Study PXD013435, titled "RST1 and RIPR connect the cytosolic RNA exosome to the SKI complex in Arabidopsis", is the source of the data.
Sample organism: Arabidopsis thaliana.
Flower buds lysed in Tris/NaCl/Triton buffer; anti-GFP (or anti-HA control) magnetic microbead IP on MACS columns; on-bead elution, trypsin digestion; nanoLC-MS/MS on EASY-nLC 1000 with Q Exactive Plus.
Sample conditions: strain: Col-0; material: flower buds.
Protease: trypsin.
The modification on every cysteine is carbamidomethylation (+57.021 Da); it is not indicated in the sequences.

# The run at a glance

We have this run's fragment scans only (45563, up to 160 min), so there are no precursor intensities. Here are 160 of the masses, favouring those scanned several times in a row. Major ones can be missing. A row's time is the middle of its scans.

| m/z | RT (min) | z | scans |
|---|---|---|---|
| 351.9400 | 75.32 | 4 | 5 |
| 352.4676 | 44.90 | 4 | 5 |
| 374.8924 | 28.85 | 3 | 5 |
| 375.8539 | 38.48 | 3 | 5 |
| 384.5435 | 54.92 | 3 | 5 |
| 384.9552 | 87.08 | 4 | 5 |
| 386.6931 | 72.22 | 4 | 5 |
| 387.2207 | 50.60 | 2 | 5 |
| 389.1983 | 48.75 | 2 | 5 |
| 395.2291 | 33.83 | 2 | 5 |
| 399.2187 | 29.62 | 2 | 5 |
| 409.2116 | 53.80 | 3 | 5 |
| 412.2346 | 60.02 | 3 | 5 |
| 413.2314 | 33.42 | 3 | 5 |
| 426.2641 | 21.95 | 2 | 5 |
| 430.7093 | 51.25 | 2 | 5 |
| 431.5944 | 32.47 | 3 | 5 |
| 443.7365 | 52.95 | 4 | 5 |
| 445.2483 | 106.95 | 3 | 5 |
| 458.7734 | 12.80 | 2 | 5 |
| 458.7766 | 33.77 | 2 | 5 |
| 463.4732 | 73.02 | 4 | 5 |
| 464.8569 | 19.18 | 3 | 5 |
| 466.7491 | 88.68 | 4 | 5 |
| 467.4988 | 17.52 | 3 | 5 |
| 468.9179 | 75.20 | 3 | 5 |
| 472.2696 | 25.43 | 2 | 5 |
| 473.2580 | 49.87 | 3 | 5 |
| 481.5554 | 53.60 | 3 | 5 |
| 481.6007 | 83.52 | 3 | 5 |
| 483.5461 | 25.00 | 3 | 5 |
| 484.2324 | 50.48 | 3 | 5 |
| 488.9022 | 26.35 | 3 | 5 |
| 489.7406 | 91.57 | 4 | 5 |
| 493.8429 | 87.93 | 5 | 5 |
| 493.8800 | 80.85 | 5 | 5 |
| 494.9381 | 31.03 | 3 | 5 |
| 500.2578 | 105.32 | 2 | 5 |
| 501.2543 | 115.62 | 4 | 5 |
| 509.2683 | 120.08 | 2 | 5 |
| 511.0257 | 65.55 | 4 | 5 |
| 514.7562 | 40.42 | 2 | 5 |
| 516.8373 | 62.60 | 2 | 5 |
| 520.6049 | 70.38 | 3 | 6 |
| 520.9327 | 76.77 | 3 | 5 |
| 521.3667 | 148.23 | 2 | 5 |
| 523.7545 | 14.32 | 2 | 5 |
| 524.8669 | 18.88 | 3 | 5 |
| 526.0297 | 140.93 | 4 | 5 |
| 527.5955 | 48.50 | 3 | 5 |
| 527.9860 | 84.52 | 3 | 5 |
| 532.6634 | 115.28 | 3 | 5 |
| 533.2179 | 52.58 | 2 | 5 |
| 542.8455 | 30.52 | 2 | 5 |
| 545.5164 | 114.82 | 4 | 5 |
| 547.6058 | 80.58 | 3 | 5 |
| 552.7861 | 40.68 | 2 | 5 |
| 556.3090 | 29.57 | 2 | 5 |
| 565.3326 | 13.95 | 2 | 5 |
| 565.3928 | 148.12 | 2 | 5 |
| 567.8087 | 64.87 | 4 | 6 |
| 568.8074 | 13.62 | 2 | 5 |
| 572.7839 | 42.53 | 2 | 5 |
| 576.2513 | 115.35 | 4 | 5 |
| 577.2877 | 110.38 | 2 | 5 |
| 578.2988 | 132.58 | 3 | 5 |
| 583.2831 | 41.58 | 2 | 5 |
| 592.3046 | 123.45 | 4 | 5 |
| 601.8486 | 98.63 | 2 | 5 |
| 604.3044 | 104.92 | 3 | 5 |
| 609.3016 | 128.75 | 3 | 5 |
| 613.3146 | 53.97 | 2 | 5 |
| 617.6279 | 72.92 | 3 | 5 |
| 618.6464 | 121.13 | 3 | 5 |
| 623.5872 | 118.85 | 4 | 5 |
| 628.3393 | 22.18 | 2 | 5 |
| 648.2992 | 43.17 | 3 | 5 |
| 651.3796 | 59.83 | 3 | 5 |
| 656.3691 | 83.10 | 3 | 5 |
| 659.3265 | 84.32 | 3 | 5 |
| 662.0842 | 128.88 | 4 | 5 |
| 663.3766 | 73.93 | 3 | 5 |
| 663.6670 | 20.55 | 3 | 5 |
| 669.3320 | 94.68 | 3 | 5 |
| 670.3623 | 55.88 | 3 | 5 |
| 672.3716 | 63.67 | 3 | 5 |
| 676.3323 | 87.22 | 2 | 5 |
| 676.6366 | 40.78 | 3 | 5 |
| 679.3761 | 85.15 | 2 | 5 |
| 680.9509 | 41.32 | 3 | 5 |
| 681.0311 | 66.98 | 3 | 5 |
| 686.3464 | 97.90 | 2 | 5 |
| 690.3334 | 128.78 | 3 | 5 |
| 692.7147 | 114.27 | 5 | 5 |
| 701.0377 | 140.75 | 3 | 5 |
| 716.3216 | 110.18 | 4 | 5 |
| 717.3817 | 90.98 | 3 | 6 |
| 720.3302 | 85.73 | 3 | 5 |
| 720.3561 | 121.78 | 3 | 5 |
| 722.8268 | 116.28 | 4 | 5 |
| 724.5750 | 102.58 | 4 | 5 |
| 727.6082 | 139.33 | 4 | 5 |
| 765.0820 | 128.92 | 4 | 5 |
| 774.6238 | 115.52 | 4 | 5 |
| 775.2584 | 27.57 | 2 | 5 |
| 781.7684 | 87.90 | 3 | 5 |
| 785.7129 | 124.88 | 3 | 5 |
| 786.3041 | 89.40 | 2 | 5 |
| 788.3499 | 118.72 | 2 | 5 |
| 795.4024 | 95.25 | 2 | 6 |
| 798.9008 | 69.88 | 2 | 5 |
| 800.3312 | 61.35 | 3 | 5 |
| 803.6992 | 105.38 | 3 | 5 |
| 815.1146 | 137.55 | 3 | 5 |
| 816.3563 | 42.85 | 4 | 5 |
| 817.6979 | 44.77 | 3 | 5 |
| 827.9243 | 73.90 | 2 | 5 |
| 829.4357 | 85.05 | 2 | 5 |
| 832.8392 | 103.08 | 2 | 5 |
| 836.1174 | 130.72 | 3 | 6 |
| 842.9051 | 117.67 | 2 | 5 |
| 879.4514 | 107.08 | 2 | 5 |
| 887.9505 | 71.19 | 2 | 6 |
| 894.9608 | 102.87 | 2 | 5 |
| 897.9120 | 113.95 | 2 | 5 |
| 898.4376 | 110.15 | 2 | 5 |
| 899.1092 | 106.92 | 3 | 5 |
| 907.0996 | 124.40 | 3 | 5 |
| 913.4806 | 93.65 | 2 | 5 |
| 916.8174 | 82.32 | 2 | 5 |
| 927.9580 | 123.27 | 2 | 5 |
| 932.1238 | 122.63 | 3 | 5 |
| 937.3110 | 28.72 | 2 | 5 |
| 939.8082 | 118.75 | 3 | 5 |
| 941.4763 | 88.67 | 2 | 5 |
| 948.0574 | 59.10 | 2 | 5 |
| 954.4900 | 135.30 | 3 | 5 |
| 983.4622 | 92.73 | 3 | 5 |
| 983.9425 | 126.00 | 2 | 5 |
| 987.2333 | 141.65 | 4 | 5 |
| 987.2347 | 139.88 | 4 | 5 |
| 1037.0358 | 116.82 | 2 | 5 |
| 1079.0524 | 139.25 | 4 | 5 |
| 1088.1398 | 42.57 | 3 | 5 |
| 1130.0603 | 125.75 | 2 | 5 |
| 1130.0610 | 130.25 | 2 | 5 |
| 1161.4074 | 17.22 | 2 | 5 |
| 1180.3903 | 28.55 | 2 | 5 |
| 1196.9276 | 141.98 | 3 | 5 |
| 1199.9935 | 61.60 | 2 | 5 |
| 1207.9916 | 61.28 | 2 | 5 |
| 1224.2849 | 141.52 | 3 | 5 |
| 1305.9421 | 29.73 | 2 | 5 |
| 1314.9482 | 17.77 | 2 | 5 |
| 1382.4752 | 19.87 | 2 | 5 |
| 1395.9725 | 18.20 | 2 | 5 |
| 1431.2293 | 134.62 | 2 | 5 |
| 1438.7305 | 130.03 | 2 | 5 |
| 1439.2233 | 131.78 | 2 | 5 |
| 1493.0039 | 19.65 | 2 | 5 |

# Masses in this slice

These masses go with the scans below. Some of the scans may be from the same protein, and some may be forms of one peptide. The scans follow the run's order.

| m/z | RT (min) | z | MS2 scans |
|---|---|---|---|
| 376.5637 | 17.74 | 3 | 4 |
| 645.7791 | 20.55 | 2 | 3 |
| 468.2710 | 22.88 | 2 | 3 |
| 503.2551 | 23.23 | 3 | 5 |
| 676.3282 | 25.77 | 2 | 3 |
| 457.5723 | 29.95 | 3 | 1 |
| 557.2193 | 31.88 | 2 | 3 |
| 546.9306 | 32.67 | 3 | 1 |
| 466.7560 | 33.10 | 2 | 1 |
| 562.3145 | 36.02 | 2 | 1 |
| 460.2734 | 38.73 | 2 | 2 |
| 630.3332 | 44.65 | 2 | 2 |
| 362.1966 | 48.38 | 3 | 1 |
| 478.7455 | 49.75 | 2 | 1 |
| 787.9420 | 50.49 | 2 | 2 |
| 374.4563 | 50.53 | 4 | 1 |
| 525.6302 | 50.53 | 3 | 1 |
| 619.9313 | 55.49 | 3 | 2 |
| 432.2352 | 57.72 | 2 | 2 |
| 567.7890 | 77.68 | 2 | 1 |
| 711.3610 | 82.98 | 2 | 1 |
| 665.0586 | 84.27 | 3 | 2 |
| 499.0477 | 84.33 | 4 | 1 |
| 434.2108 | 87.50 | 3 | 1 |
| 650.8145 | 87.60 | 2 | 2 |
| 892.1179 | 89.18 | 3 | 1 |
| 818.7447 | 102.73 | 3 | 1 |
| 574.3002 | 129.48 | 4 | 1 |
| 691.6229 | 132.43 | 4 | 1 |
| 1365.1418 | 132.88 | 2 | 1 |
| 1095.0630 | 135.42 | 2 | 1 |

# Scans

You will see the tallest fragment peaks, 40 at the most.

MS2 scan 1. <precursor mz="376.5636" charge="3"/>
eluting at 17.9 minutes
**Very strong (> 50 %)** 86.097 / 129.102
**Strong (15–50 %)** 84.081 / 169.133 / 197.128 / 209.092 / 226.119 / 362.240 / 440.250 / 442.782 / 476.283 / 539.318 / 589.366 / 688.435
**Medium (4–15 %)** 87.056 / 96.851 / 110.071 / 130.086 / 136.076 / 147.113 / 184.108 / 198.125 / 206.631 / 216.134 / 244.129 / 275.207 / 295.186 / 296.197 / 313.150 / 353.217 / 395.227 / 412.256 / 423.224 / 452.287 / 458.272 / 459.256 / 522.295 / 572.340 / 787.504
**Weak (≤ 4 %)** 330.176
Leading candidate: DKPVVLNSKK (confidence 0.99)
Ions assigned: y1+ (147.113); y2+ (275.207); y3+ (362.240); y4+ (476.283); y5+ (589.366); y5++ (295.186); y6+ (688.435); y7+ (787.504); y8++ (442.782); b2+ (244.129); b4+ (440.250); b5+ (539.318); y1-H2O+ (129.102); y1-NH3+ (130.086); y4-H2O+ (458.272); y4-NH3+ (459.256); y5-NH3+ (572.340); b2-H2O+ (226.119); b4-NH3+ (423.224); b5-NH3+ (522.295); a2+ (216.134); a4+ (412.256); int. PV-CO (169.133); int. PV (197.128); int. PVV (296.197); int. NSK (330.176); K-NH3 immonium (84.081); L/I immonium (86.097); N immonium (87.056)

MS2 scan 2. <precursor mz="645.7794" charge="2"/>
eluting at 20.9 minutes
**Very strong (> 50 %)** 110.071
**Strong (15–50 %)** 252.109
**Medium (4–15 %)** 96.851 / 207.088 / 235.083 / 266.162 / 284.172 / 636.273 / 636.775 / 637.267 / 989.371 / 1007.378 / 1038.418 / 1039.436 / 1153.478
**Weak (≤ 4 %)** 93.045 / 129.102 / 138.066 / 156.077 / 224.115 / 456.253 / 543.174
Leading candidate: unidentified

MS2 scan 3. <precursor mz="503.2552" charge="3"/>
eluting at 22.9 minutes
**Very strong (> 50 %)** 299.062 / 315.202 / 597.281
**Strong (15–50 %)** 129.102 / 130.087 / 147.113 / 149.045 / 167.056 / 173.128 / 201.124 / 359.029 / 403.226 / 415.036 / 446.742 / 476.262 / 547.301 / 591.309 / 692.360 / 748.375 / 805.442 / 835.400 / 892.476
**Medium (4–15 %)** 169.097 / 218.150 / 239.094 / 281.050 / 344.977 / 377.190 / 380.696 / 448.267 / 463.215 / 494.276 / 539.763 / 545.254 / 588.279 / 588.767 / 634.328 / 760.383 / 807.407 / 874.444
Leading candidate: RGYVASNSKDDPAK (confidence 0.99)
Ions assigned: y1+ (147.113); y2+ (218.150); y3+ (315.202); y5+ (545.254); y7+ (760.383); y7++ (380.696); b3+ (377.190); b4+ (476.262); b5+ (547.301); b6+ (634.328); b7+ (748.375); b8+ (835.400); b10++ (539.763); b11++ (597.281); y1-H2O+ (129.102); y1-NH3+ (130.087); y2-NH3+ (201.124); b11-H2O++ (588.279); b11-NH3++ (588.767); a4+ (448.267); a8+ (807.407); int. PA (169.097)

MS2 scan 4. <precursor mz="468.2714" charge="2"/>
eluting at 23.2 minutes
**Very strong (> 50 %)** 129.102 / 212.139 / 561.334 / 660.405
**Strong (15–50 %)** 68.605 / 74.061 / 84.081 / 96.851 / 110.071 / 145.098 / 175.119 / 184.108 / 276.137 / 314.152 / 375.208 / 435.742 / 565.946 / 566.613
Leading candidate: M[Oxidation]KVTVVSR (confidence 0.90)
Ions assigned: y1+ (175.119); y5+ (561.334); y6+ (660.405); b2+ (276.137); b3+ (375.208); b2-CH4SO+ (212.139); T immonium (74.061); K-NH3 immonium (84.081)

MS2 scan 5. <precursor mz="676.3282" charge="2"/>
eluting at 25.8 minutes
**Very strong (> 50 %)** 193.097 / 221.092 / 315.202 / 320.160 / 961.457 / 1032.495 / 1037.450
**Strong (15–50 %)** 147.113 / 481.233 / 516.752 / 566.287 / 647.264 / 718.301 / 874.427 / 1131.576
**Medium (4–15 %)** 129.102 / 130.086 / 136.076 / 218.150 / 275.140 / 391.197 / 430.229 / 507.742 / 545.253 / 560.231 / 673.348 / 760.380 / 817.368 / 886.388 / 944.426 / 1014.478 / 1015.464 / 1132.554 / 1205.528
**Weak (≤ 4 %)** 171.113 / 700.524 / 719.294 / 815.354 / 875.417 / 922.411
Against scan 3, this peptide measures about 156.10 Da lighter. The peaks in common include that scan's y1+, y2+, y3+, y5+ and y7+. Shifted by that mass: that scan's b3+ to 221.092 (b2+ here), b4+ to 320.160 (b3+ here), b5+ to 391.197 (b4+ here).
Leading candidate: GYVASNSKDDPAK (confidence 0.99)
Ions assigned: y1+ (147.113); y2+ (218.150); y3+ (315.202); y4+ (430.229); y5+ (545.253); y6+ (673.348); y7+ (760.380); y8+ (874.427); y9+ (961.457); y9++ (481.233); y10+ (1032.495); y10++ (516.752); y11+ (1131.576); y11++ (566.287); b2+ (221.092); b3+ (320.160); b4+ (391.197); b10+ (1037.450); b12+ (1205.528); y1-H2O+ (129.102); y1-NH3+ (130.086); y9-NH3+ (944.426); y10-H2O+ (1014.478); y10-NH3+ (1015.464); y10-H2O++ (507.742); a2+ (193.097); int. VA (171.113); Y immonium (136.076)

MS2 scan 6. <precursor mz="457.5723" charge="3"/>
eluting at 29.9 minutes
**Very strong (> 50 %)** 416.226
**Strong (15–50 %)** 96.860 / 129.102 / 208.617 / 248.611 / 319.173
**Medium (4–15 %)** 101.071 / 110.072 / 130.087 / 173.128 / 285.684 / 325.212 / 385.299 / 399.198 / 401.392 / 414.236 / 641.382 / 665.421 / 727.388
Leading candidate: VAKDIAENNPGSR (confidence 0.90)
Ions assigned: y3+ (319.173); y4+ (416.226); y4++ (208.617); b4+ (414.236); y4-NH3+ (399.198)

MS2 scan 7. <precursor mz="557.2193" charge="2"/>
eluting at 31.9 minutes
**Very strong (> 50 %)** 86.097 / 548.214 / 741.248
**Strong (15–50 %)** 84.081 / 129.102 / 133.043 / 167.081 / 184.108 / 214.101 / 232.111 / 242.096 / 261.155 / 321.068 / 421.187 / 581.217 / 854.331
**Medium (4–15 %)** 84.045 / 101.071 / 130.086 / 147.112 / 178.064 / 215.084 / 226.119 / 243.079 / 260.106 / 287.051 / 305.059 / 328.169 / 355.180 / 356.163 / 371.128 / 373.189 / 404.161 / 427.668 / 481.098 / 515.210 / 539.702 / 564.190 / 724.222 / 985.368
Leading candidate: QMICCCNK (confidence 0.99)
Ions assigned: y1+ (147.112); y2+ (261.155); y3+ (421.187); y4+ (581.217); y5+ (741.248); y5++ (371.128); y6+ (854.331); y6++ (427.668); y7+ (985.368); b2+ (260.106); b3+ (373.189); y1-H2O+ (129.102); y1-NH3+ (130.086); y3-NH3+ (404.161); y4-NH3+ (564.190); y5-NH3+ (724.222); b2-H2O+ (242.096); b2-NH3+ (243.079); b3-H2O+ (355.180); b3-NH3+ (356.163); b4-H2O+ (515.210); a1+ (101.071); a2+ (232.111); precursor-H2O++ (548.214); int. CC (321.068); int. CCC (481.098); Q-NH3 immonium (84.045); K-NH3 immonium (84.081); L/I immonium (86.097); C(cam) immonium (133.043)

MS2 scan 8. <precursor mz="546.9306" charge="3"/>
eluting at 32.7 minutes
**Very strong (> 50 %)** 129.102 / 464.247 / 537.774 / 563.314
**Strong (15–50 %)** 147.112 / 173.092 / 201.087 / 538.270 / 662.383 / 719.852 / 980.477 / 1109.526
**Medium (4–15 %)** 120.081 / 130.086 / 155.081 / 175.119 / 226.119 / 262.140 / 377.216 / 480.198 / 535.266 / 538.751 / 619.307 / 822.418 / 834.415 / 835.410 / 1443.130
Leading candidate: AESNKEGTCVVSTTR (confidence 0.99)
Ions assigned: y1+ (175.119); y3+ (377.216); y4+ (464.247); y5+ (563.314); y6+ (662.383); y7+ (822.418); y9+ (980.477); y10+ (1109.526); y13++ (719.852); b2+ (201.087); b9-H2O++ (480.198); a2+ (173.092)

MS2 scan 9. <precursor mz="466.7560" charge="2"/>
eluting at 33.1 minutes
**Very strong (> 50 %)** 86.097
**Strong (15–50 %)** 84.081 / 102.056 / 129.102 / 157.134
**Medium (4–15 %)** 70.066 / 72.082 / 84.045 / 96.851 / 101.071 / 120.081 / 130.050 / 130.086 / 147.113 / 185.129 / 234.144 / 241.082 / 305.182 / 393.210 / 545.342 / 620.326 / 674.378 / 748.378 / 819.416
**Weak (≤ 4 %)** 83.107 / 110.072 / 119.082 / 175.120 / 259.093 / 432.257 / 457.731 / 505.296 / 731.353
Leading candidate: IAQDSLASK (confidence 0.99)
Ions assigned: y1+ (147.113); y2+ (234.144); y3+ (305.182); y5+ (505.296); y6+ (620.326); y7+ (748.378); y8+ (819.416); b2+ (185.129); y1-H2O+ (129.102); y1-NH3+ (130.086); y7-NH3+ (731.353); a2+ (157.134); Q-NH3 immonium (84.045); K-NH3 immonium (84.081); L/I immonium (86.097); Q immonium (101.071)

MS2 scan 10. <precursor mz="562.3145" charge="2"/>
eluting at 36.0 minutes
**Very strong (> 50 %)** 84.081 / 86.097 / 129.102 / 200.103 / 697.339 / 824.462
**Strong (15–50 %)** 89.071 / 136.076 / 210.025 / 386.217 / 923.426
Leading candidate: KGNPELVPNR (confidence 0.60)
Ions assigned: y3+ (386.217); y7+ (824.462); K-NH3 immonium (84.081); L/I immonium (86.097)

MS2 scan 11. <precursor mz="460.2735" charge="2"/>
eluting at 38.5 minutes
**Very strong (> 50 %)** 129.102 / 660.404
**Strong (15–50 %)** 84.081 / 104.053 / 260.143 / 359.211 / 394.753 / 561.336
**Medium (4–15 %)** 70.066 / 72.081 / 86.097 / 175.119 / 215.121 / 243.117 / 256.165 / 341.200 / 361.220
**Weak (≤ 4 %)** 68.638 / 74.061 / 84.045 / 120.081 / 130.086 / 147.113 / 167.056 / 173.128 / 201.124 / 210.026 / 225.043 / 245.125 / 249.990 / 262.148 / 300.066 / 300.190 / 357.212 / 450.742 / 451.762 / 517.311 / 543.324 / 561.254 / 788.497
Relative to scan 4, this peptide measures about 16.00 Da lighter. Shared peaks include that scan's y1+, y5+ and y6+. Moved by the same mass: scan 4's b2+ to 260.143, b3+ to 359.211.
Leading candidate: MKVTVVSR (confidence 0.99)
Ions assigned: y1+ (175.119); y2+ (262.148); y3+ (361.220); y5+ (561.336); y6+ (660.404); y7+ (788.497); y7++ (394.753); b2+ (260.143); b3+ (359.211); y2-NH3+ (245.125); y5-H2O+ (543.324); b2-NH3+ (243.117); b3-H2O+ (341.200); precursor-NH3++ (451.762); int. VT-CO (173.128); int. VT (201.124); int. VTV (300.190); V immonium (72.081); T immonium (74.061); K-NH3 immonium (84.081); M immonium (104.053)

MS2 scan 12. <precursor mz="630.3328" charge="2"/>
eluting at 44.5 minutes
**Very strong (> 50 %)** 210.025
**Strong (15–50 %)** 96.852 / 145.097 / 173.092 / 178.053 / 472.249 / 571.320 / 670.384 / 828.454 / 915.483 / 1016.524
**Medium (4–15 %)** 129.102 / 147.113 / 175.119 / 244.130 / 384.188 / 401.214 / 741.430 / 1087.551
Leading candidate: none found

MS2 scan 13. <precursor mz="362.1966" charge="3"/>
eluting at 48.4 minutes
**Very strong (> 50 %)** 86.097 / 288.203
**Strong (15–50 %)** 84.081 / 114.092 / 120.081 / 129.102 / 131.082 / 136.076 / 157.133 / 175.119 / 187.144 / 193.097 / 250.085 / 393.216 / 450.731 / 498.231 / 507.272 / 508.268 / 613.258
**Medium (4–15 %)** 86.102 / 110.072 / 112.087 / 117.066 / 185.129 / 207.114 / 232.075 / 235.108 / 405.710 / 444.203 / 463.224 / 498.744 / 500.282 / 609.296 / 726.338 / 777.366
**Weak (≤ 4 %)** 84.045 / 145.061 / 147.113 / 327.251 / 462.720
Leading candidate: ALDERPDIR (confidence 0.99)
Ions assigned: y1+ (175.119); y2+ (288.203); y4+ (500.282); y6++ (393.216); y7++ (450.731); y8++ (507.272); b2+ (185.129); a2+ (157.133); int. DERP (498.231); E-H2O immonium (84.045); L/I immonium (86.097); R-NH3 immonium (112.087)

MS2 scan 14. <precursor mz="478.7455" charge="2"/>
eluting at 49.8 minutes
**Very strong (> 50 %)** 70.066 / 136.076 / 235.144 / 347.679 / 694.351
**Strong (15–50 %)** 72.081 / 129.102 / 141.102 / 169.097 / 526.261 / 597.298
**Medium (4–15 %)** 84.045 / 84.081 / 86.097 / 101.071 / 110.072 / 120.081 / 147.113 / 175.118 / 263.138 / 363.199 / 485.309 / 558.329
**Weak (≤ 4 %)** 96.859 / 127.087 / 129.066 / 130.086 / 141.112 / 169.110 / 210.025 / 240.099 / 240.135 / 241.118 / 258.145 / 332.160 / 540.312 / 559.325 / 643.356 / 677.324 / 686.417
Leading candidate: YVPAYSTR (confidence 0.99)
Ions assigned: y1+ (175.118); y3+ (363.199); y4+ (526.261); y5+ (597.298); y6+ (694.351); y6++ (347.679); b2+ (263.138); y6-NH3+ (677.324); a2+ (235.144); int. PA-CO (141.102); int. PA (169.097); int. PAY (332.160); P immonium (70.066); V immonium (72.081); Y immonium (136.076)

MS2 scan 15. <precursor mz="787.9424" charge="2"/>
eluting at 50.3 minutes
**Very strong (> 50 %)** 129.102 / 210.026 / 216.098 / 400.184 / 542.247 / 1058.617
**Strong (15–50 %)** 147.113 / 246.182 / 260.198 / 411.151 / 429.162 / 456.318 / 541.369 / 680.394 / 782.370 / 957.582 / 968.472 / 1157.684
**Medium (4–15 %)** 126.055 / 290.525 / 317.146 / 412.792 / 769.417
Leading candidate: SQTTVTNSKSPALLK (confidence 0.99)
Ions assigned: y1+ (147.113); y2+ (260.198); y5+ (541.369); y9+ (957.582); y10+ (1058.617); y11+ (1157.684); y13++ (680.394); b2+ (216.098); b3+ (317.146); y1-H2O+ (129.102); b4-H2O+ (400.184)

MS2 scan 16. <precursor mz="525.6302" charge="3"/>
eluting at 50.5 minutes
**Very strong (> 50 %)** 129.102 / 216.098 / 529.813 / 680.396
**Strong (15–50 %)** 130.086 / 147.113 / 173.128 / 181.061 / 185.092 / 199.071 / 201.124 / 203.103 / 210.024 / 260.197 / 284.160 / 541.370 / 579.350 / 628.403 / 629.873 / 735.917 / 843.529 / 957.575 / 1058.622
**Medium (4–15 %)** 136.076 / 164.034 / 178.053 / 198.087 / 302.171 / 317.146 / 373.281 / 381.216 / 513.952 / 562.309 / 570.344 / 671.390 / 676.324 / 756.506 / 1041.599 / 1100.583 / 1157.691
The same neutral mass as scan 15, at another charge and at about the same time. Shared peaks include that scan's b3+, y1+, y2+, y5+, y9+, y10+, y11+ and y13++.
Leading candidate: SQTTVTNSKSPALLK (confidence 0.99)
Ions assigned: y1+ (147.113); y2+ (260.197); y3+ (373.281); y5+ (541.370); y6+ (628.403); y7+ (756.506); y8+ (843.529); y9+ (957.575); y10+ (1058.622); y10++ (529.813); y11+ (1157.691); y11++ (579.350); y12++ (629.873); y13++ (680.396); b2+ (216.098); b3+ (317.146); y1-H2O+ (129.102); y1-NH3+ (130.086); y10-NH3+ (1041.599); y11-H2O++ (570.344); y13-H2O++ (671.390); y14-NH3++ (735.917); b2-H2O+ (198.087); b2-NH3+ (199.071); int. TV-CO (173.128); int. SP (185.092); int. TV (201.124); int. TT (203.103); int. TTV-H2O (284.160); int. TTV (302.171)

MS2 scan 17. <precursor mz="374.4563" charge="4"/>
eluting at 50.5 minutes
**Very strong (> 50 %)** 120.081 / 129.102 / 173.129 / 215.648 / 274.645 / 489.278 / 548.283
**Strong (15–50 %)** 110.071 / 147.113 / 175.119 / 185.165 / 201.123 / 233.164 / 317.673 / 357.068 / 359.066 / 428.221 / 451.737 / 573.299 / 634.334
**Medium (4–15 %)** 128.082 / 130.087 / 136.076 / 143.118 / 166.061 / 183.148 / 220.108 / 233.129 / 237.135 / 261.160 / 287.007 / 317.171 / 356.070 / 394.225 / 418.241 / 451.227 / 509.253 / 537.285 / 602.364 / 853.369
Leading candidate: LVHKDDIEDVRR (confidence 0.98)
Ions assigned: y1+ (175.119); y3++ (215.648); y6++ (394.225); y7++ (451.737); y8++ (509.253); y9++ (573.299); y10+++ (428.221); a2+ (185.165); H immonium (110.071)

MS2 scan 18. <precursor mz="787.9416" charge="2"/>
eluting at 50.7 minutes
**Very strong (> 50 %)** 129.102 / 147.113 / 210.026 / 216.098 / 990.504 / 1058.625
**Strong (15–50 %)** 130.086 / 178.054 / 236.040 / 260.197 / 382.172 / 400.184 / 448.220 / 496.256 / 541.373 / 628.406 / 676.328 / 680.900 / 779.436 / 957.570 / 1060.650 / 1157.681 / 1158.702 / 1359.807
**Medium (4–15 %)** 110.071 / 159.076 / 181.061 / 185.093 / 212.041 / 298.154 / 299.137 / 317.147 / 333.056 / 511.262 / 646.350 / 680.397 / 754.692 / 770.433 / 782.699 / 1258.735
The same neutral mass as scan 16, at another charge and at about the same time. Recurring here: scan 16's y1+, y2+, y5+, y6+, y9+, y10+, y11+ and y13++.
Leading candidate: SQTTVTNSKSPALLK (confidence 0.99)
Ions assigned: y1+ (147.113); y2+ (260.197); y5+ (541.373); y6+ (628.406); y9+ (957.570); y10+ (1058.625); y11+ (1157.681); y12+ (1258.735); y13+ (1359.807); y13++ (680.397); b2+ (216.098); b3+ (317.147); y1-H2O+ (129.102); y1-NH3+ (130.086); b3-H2O+ (299.137); b4-H2O+ (400.184); precursor-NH3++ (779.436); int. SP (185.093)

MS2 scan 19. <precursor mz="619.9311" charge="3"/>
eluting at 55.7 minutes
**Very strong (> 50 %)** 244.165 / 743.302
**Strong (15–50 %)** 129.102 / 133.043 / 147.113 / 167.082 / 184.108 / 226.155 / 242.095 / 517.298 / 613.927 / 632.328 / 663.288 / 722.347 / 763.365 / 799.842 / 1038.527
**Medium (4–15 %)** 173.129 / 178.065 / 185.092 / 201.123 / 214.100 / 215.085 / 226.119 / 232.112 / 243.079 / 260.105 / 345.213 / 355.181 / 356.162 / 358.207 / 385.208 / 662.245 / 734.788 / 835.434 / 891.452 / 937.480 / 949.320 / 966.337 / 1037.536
Against scan 7, this peptide measures about 744.35 Da heavier. Shared peaks include that scan's b2+ and y1+. Shifted by that mass, divided by the ion's charge: that scan's y5++ to 743.302 (y12++ here), y6++ to 799.842 (y13++ here).
Leading candidate: QMICCCNKMDATTPK (confidence 0.99)
Ions assigned: y1+ (147.113); y2+ (244.165); y3+ (345.213); y5+ (517.298); y6+ (632.328); y7+ (763.365); y8+ (891.452); y11++ (663.288); y12++ (743.302); y13++ (799.842); b2+ (260.105); y1-H2O+ (129.102); y2-H2O+ (226.155); y12-NH3++ (734.788); b2-H2O+ (242.095); b2-NH3+ (243.079); b3-H2O+ (355.181); b3-NH3+ (356.162); b7-H2O+ (949.320); b10-H2O++ (662.245); a2+ (232.112); precursor-H2O+++ (613.927); C(cam) immonium (133.043)

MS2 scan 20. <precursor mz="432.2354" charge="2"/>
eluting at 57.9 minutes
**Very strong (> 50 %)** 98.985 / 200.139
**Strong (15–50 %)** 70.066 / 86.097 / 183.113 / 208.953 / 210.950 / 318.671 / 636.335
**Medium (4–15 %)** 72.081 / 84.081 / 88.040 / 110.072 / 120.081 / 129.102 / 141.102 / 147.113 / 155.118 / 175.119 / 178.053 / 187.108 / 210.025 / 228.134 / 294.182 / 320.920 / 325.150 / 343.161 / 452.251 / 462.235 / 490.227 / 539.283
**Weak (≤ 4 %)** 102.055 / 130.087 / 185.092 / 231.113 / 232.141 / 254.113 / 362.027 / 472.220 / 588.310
Leading candidate: NLPSSAFK (confidence 0.99)
Ions assigned: y1+ (147.113); y2+ (294.182); y4+ (452.251); y5+ (539.283); y6+ (636.335); y6++ (318.671); b2+ (228.134); y1-H2O+ (129.102); y1-NH3+ (130.087); a2+ (200.139); int. PS (185.092); int. PSSA (343.161); int. PSSAF (490.227); P immonium (70.066); K-NH3 immonium (84.081); L/I immonium (86.097); F immonium (120.081)

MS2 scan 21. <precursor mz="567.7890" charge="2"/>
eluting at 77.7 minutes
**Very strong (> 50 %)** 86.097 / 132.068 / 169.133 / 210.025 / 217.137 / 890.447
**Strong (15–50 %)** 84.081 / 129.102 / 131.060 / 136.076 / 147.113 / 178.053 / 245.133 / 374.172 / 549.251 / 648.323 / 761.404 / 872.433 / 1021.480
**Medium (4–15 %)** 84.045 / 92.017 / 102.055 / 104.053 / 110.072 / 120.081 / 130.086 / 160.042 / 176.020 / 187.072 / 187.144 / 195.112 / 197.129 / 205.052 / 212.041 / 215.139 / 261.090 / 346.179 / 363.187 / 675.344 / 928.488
Leading candidate: LMELVGESEK (confidence 0.99)
Ions assigned: y1+ (147.113); y3+ (363.187); y5+ (549.251); y6+ (648.323); y7+ (761.404); y8+ (890.447); y9+ (1021.480); b2+ (245.133); b3+ (374.172); y1-H2O+ (129.102); y1-NH3+ (130.086); y8-H2O+ (872.433); a2+ (217.137); a3+ (346.179); int. GE (187.072); int. ME (261.090); E-H2O immonium (84.045); K-NH3 immonium (84.081); L/I immonium (86.097); E immonium (102.055); M immonium (104.053)

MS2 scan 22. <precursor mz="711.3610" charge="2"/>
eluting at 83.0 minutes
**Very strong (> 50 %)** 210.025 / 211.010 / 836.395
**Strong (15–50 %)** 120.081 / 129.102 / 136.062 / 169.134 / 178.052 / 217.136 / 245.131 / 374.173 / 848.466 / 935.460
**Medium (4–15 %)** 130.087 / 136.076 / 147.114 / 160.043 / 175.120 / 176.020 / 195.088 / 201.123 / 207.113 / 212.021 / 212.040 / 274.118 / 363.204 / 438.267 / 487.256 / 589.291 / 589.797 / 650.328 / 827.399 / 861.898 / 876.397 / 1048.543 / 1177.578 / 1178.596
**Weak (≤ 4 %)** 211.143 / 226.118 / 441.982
Relative to scan 21, the neutral mass is about 287.14 Da heavier. Recurring here: scan 21's b2+ and b3+. Moved by the same mass: that scan's y3+ to 650.328 (y5+ here), y5+ to 836.395 (y7+ here), y6+ to 935.460 (y8+ here), y7+ to 1048.543 (y9+ here), y8+ to 1177.578 (y10+ here).
Leading candidate: LMELVGESEKMR (confidence 0.99)
Ions assigned: y1+ (175.120); y5+ (650.328); y7+ (836.395); y8+ (935.460); y9+ (1048.543); y10+ (1177.578); y10++ (589.291); b2+ (245.131); b3+ (374.173); b4+ (487.256); a2+ (217.136); y10++ 13C (589.797)

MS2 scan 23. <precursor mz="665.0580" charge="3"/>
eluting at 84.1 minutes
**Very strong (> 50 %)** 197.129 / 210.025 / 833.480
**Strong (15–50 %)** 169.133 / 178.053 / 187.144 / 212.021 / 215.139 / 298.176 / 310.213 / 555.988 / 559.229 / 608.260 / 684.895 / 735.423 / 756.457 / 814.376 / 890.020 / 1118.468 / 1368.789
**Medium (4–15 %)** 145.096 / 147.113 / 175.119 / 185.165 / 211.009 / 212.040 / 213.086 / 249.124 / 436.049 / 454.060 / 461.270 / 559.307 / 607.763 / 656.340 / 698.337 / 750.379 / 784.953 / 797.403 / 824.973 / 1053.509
Leading candidate: LTLPVTPGSKDKPVVLNSK (confidence 0.90)
Ions assigned: y1+ (147.113); y4+ (461.270); y7+ (756.457); y13+ (1368.789); y13++ (684.895); y14++ (735.423); y15++ (784.953); y16++ (833.480); y16+++ (555.988); y17++ (890.020); b2+ (215.139); y16-NH3++ (824.973); b2-H2O+ (197.129); b3-H2O+ (310.213); a2+ (187.144); int. PVT (298.176)

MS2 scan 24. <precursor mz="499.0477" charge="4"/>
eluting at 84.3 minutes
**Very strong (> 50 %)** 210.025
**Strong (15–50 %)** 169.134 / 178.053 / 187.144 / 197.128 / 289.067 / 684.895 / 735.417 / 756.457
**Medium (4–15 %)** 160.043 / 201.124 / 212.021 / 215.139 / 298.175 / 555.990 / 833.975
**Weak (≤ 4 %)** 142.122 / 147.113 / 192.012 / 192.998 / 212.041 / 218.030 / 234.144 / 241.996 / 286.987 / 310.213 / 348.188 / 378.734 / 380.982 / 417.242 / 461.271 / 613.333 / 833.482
Same neutral mass as scan 23, at another charge and at about the same time. Recurring here: that scan's b2+, y1+, y4+, y7+, y13++, y14++, y16++ and y16+++.
Leading candidate: LTLPVTPGSKDKPVVLNSK (confidence 0.99)
Ions assigned: y1+ (147.113); y2+ (234.144); y3+ (348.188); y4+ (461.271); y7+ (756.457); y7++ (378.734); y13++ (684.895); y14++ (735.417); y16++ (833.482); y16+++ (555.990); y16++++ (417.242); b2+ (215.139); b2-H2O+ (197.128); b3-H2O+ (310.213); a2+ (187.144); int. PVT (298.175); int. PGSKDK (613.333)

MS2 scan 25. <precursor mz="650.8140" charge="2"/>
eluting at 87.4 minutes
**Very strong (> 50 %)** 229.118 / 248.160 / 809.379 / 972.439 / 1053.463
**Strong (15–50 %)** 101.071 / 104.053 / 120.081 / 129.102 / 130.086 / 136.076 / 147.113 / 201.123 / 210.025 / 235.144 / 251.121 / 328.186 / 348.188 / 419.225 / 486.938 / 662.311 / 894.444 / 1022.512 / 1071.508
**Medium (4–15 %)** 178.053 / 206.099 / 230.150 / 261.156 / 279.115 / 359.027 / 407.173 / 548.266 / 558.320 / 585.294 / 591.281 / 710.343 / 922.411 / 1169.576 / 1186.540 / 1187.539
Leading candidate: MFQFRPMDTK (confidence 0.95)
Ions assigned: y1+ (147.113); y2+ (248.160); y5+ (591.281); y7+ (894.444); y8+ (1022.512); y9+ (1169.576); y9++ (585.294); b2+ (279.115); b3+ (407.173); b5+ (710.343); b8+ (1053.463); y1-H2O+ (129.102); y1-NH3+ (130.086); y2-H2O+ (230.150); a2+ (251.121); Q immonium (101.071); M immonium (104.053); F immonium (120.081)
Likely co-fragmented peptide: IDVYFNEASGGK, charge 2, m/z 650.31; its peaks: b2+ (229.118); y3+ (261.156); b3+ (328.186); y4+ (348.188); y5+ (419.225); y6+ (548.266); y7+ (662.311); y8+ (809.379); y9+ (972.439); y10+ (1071.508); y11+ (1186.540)

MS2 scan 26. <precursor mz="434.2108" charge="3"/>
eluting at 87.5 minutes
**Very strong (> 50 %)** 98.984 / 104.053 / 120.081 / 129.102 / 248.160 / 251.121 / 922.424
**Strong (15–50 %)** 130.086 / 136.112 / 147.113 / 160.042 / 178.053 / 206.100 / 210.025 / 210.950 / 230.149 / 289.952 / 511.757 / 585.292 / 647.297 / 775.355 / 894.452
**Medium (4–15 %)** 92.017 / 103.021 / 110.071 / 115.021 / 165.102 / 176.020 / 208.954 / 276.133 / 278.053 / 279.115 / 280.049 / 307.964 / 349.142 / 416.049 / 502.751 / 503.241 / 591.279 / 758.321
Same neutral mass as scan 25, at another charge and at about the same time. The peaks in common include that scan's b2+, y1+, y2+, y5+, y7+ and y9++.
Leading candidate: MFQFRPMDTK (confidence 0.99)
Ions assigned: y1+ (147.113); y2+ (248.160); y5+ (591.279); y7+ (894.452); y8++ (511.757); y9++ (585.292); b2+ (279.115); y1-H2O+ (129.102); y1-NH3+ (130.086); y2-H2O+ (230.149); y8-H2O++ (502.751); y8-NH3++ (503.241); a2+ (251.121); int. FQ (276.133); M immonium (104.053); F immonium (120.081)

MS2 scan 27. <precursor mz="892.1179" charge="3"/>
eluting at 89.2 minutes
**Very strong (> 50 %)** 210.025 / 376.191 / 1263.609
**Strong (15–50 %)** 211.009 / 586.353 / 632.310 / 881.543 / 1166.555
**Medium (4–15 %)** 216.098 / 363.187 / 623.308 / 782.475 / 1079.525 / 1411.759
Leading candidate: ASSVKIPVVSQEDAPSGETTSQLSEK (confidence 0.90)
Ions assigned: y3+ (363.187); y10+ (1079.525); y11+ (1166.555); y12+ (1263.609); y12++ (632.310); b6+ (586.353); b8+ (782.475); b9+ (881.543); b14+ (1411.759); y12-H2O++ (623.308); int. SQ (216.098)

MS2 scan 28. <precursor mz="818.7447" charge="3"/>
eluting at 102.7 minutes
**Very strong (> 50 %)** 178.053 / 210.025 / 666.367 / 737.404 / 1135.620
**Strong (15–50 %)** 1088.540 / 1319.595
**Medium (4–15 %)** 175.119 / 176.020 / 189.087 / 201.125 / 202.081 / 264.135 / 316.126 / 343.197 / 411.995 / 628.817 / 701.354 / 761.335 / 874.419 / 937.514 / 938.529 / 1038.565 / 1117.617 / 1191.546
Leading candidate: [Acetyl]-MKEMQAIETSQPTTVAPAVHSR (confidence 0.90)
Ions assigned: y1+ (175.119); y6+ (666.367); y7+ (737.404); y9+ (937.514); y10+ (1038.565); y11+ (1135.620); b6+ (761.335); b7+ (874.419); b10+ (1191.546); b11+ (1319.595); y11-H2O+ (1117.617); b20-NH3++ (1088.540); int. TS (189.087); int. TV (201.125)

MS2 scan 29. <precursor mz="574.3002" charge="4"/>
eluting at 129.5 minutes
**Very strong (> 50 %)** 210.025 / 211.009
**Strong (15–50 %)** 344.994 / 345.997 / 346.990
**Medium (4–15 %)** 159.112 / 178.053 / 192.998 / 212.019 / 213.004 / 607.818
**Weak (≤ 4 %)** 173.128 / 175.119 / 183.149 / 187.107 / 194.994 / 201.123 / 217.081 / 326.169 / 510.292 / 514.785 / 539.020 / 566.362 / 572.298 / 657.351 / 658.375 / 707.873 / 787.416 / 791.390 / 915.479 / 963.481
Leading candidate: APLDLPDSATVADLQEAFHKR (confidence 0.90)
Ions assigned: y1+ (175.119); y5+ (658.375); y6+ (787.416); y7+ (915.479); y8++ (514.785); y9++ (572.298); y10++ (607.818); y11++ (657.351); y12++ (707.873); b5+ (510.292); b8-H2O+ (791.390); b10-H2O+ (963.481)

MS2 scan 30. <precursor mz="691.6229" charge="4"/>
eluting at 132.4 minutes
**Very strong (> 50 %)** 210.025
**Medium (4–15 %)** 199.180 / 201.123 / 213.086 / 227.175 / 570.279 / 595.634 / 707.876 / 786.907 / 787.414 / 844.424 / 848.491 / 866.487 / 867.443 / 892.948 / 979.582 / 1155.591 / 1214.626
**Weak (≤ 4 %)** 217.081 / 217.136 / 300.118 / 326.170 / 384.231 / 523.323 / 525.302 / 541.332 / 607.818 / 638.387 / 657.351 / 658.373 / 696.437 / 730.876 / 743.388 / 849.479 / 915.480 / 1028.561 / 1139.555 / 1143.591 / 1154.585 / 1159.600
Against scan 29, this peptide measures about 469.29 Da heavier. Recurring here: that scan's y5+, y6+, y7+, y10++, y11++ and y12++. Shifted by that mass: that scan's b5+ to 979.582 (b9+ here).
Leading candidate: EVLKAPLDLPDSATVADLQEAFHKR (confidence 0.99)
Ions assigned: y5+ (658.373); y6+ (787.414); y7+ (915.480); y8+ (1028.561); y9+ (1143.591); y10+ (1214.626); y10++ (607.818); y11++ (657.351); y12++ (707.876); y13++ (743.388); y14++ (786.907); y15++ (844.424); y16++ (892.948); y16+++ (595.634); b5+ (541.332); b6+ (638.387); b8+ (866.487); b9+ (979.582); b5-H2O+ (523.323); b8-H2O+ (848.491); b8-NH3+ (849.479); a2+ (201.123); int. PDS (300.118); int. PLD (326.170)

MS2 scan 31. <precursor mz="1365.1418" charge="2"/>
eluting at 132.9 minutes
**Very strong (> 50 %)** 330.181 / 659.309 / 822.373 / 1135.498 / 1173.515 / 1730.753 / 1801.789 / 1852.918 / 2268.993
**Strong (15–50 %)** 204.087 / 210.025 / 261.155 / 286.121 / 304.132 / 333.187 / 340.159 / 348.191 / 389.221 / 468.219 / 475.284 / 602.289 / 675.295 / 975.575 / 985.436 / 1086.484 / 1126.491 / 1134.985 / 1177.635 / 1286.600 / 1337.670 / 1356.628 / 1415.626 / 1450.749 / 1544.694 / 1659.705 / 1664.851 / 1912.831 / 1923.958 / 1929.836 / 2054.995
Leading candidate: FSLLPNQQAADEEISTYYGPGDASR (confidence 0.99)
Ions assigned: y3+ (333.187); y6+ (602.289); y7+ (659.309); y8+ (822.373); y9+ (985.436); y10+ (1086.484); y11+ (1173.515); y12+ (1286.600); y14+ (1544.694); y15+ (1659.705); y16+ (1730.753); y17+ (1801.789); y18+ (1929.836); y21+ (2268.993); b3+ (348.191); y18-NH3+ (1912.831); y21-NH3++ (1126.491); b3-H2O+ (330.181); precursor-NH3++ (1356.628); int. PNQ (340.159); int. PNQQ (468.219)

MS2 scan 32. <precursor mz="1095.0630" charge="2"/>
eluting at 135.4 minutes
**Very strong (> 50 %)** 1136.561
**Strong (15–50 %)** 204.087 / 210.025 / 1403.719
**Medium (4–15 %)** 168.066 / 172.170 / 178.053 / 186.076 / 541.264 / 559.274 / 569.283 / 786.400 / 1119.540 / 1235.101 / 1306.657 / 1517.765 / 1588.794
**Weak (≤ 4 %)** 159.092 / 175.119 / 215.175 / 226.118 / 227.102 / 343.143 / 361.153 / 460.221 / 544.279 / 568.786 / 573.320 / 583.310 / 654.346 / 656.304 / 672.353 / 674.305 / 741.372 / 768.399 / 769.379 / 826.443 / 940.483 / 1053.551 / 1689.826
Leading candidate: ILSADTANPGIPPSSLMAFMR (confidence 0.90)
Ions assigned: y1+ (175.119); y6+ (768.399); y10+ (1136.561); y10++ (568.786); y12+ (1306.657); y13+ (1403.719); y14+ (1517.765); y15+ (1588.794); y16+ (1689.826); b7+ (672.353); b8+ (786.400); b10+ (940.483); b11+ (1053.551); y10-NH3+ (1119.540); b6-H2O+ (583.310); b7-H2O+ (654.346); b8-NH3+ (769.379)

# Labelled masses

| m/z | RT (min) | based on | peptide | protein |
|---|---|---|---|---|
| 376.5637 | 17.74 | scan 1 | DKPVVLNSKK | ECR |
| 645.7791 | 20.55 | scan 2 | unknown | - |
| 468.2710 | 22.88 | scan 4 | M[Oxidation]KVTVVSR | ECR |
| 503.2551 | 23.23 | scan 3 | RGYVASNSKDDPAK | A1 |
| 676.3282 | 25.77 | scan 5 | GYVASNSKDDPAK | A1 |
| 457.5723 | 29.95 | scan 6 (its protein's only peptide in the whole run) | VAKDIAENNPGSR | PKSA (or a close relative) (rests on one peptide) |
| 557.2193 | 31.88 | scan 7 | QMICCCNK | A1 |
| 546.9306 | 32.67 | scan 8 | AESNKEGTCVVSTTR | At3g52640/At3g52650 |
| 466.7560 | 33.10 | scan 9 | IAQDSLASK | At3g52640/At3g52650 |
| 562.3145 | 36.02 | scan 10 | KGNPELVPNR (uncertain) | CPK3, if the peptide is right |
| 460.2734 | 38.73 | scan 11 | MKVTVVSR | ECR |
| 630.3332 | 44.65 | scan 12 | unknown | - |
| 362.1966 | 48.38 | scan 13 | ALDERPDIR | TASH3 |
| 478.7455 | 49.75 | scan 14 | YVPAYSTR | At3g52640/At3g52650 |
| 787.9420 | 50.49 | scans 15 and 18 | SQTTVTNSKSPALLK | POT3 |
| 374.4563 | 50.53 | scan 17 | LVHKDDIEDVRR | CPK3 |
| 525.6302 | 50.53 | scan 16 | SQTTVTNSKSPALLK | POT3 |
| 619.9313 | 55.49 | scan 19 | QMICCCNKMDATTPK | A1 |
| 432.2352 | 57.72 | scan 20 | NLPSSAFK | POT3 |
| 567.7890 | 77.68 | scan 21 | LMELVGESEK | hypothetical protein (A0A384LIF9) |
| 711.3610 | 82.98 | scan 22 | LMELVGESEKMR | hypothetical protein (A0A384LIF9) |
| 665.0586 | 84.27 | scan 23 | LTLPVTPGSKDKPVVLNSK | ECR |
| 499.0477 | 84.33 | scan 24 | LTLPVTPGSKDKPVVLNSK | ECR |
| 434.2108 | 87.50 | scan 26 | MFQFRPMDTK | POT3 |
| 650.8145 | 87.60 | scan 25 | MFQFRPMDTK | POT3 |
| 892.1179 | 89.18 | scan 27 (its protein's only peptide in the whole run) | ASSVKIPVVSQEDAPSGETTSQLSEK | AATP2 (rests on one peptide) |
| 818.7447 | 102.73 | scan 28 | [Acetyl]-MKEMQAIETSQPTTVAPAVHSR | hypothetical protein (A0A384LIF9) |
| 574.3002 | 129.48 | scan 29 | APLDLPDSATVADLQEAFHKR | ECR |
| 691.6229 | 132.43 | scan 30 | EVLKAPLDLPDSATVADLQEAFHKR | ECR |
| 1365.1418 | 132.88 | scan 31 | FSLLPNQQAADEEISTYYGPGDASR | POT3 |
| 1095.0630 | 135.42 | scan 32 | ILSADTANPGIPPSSLMAFMR | At3g52640/At3g52650 |

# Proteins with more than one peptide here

- Scans 1, 4, 11, 23, 24, 29 and 30: 5 peptides of Very-long-chain enoyl-CoA reductase (ECR, Q9M2U2). These scans cover residues 1-8, 12-36 and 47-66 of its 310 residues.
- Scans 3, 5, 7 and 19: 4 peptides of Elongation factor 1-alpha 1 (A1, P0DH99). These scans cover residues 147-161 and 310-323 of its 449 residues.
- Scans 8, 9, 14 and 32: 4 peptides of Nicastrin (At3g52640/At3g52650, Q8GUM5). These scans cover residues 379-387, 391-411 and 575-597 of its 676 residues.
- Scans 15, 16, 18, 20, 25, 26 and 31: 4 peptides of Potassium transporter 3 (POT3, Q9FE38). These scans cover residues 98-130, 657-671 and 688-697 of its 775 residues.
- Scans 21, 22 and 28: 3 peptides of hypothetical protein (AXX17_At3g09680, A0A384LIF9). These scans cover residues 1-22 and 152-163 of its 178 residues.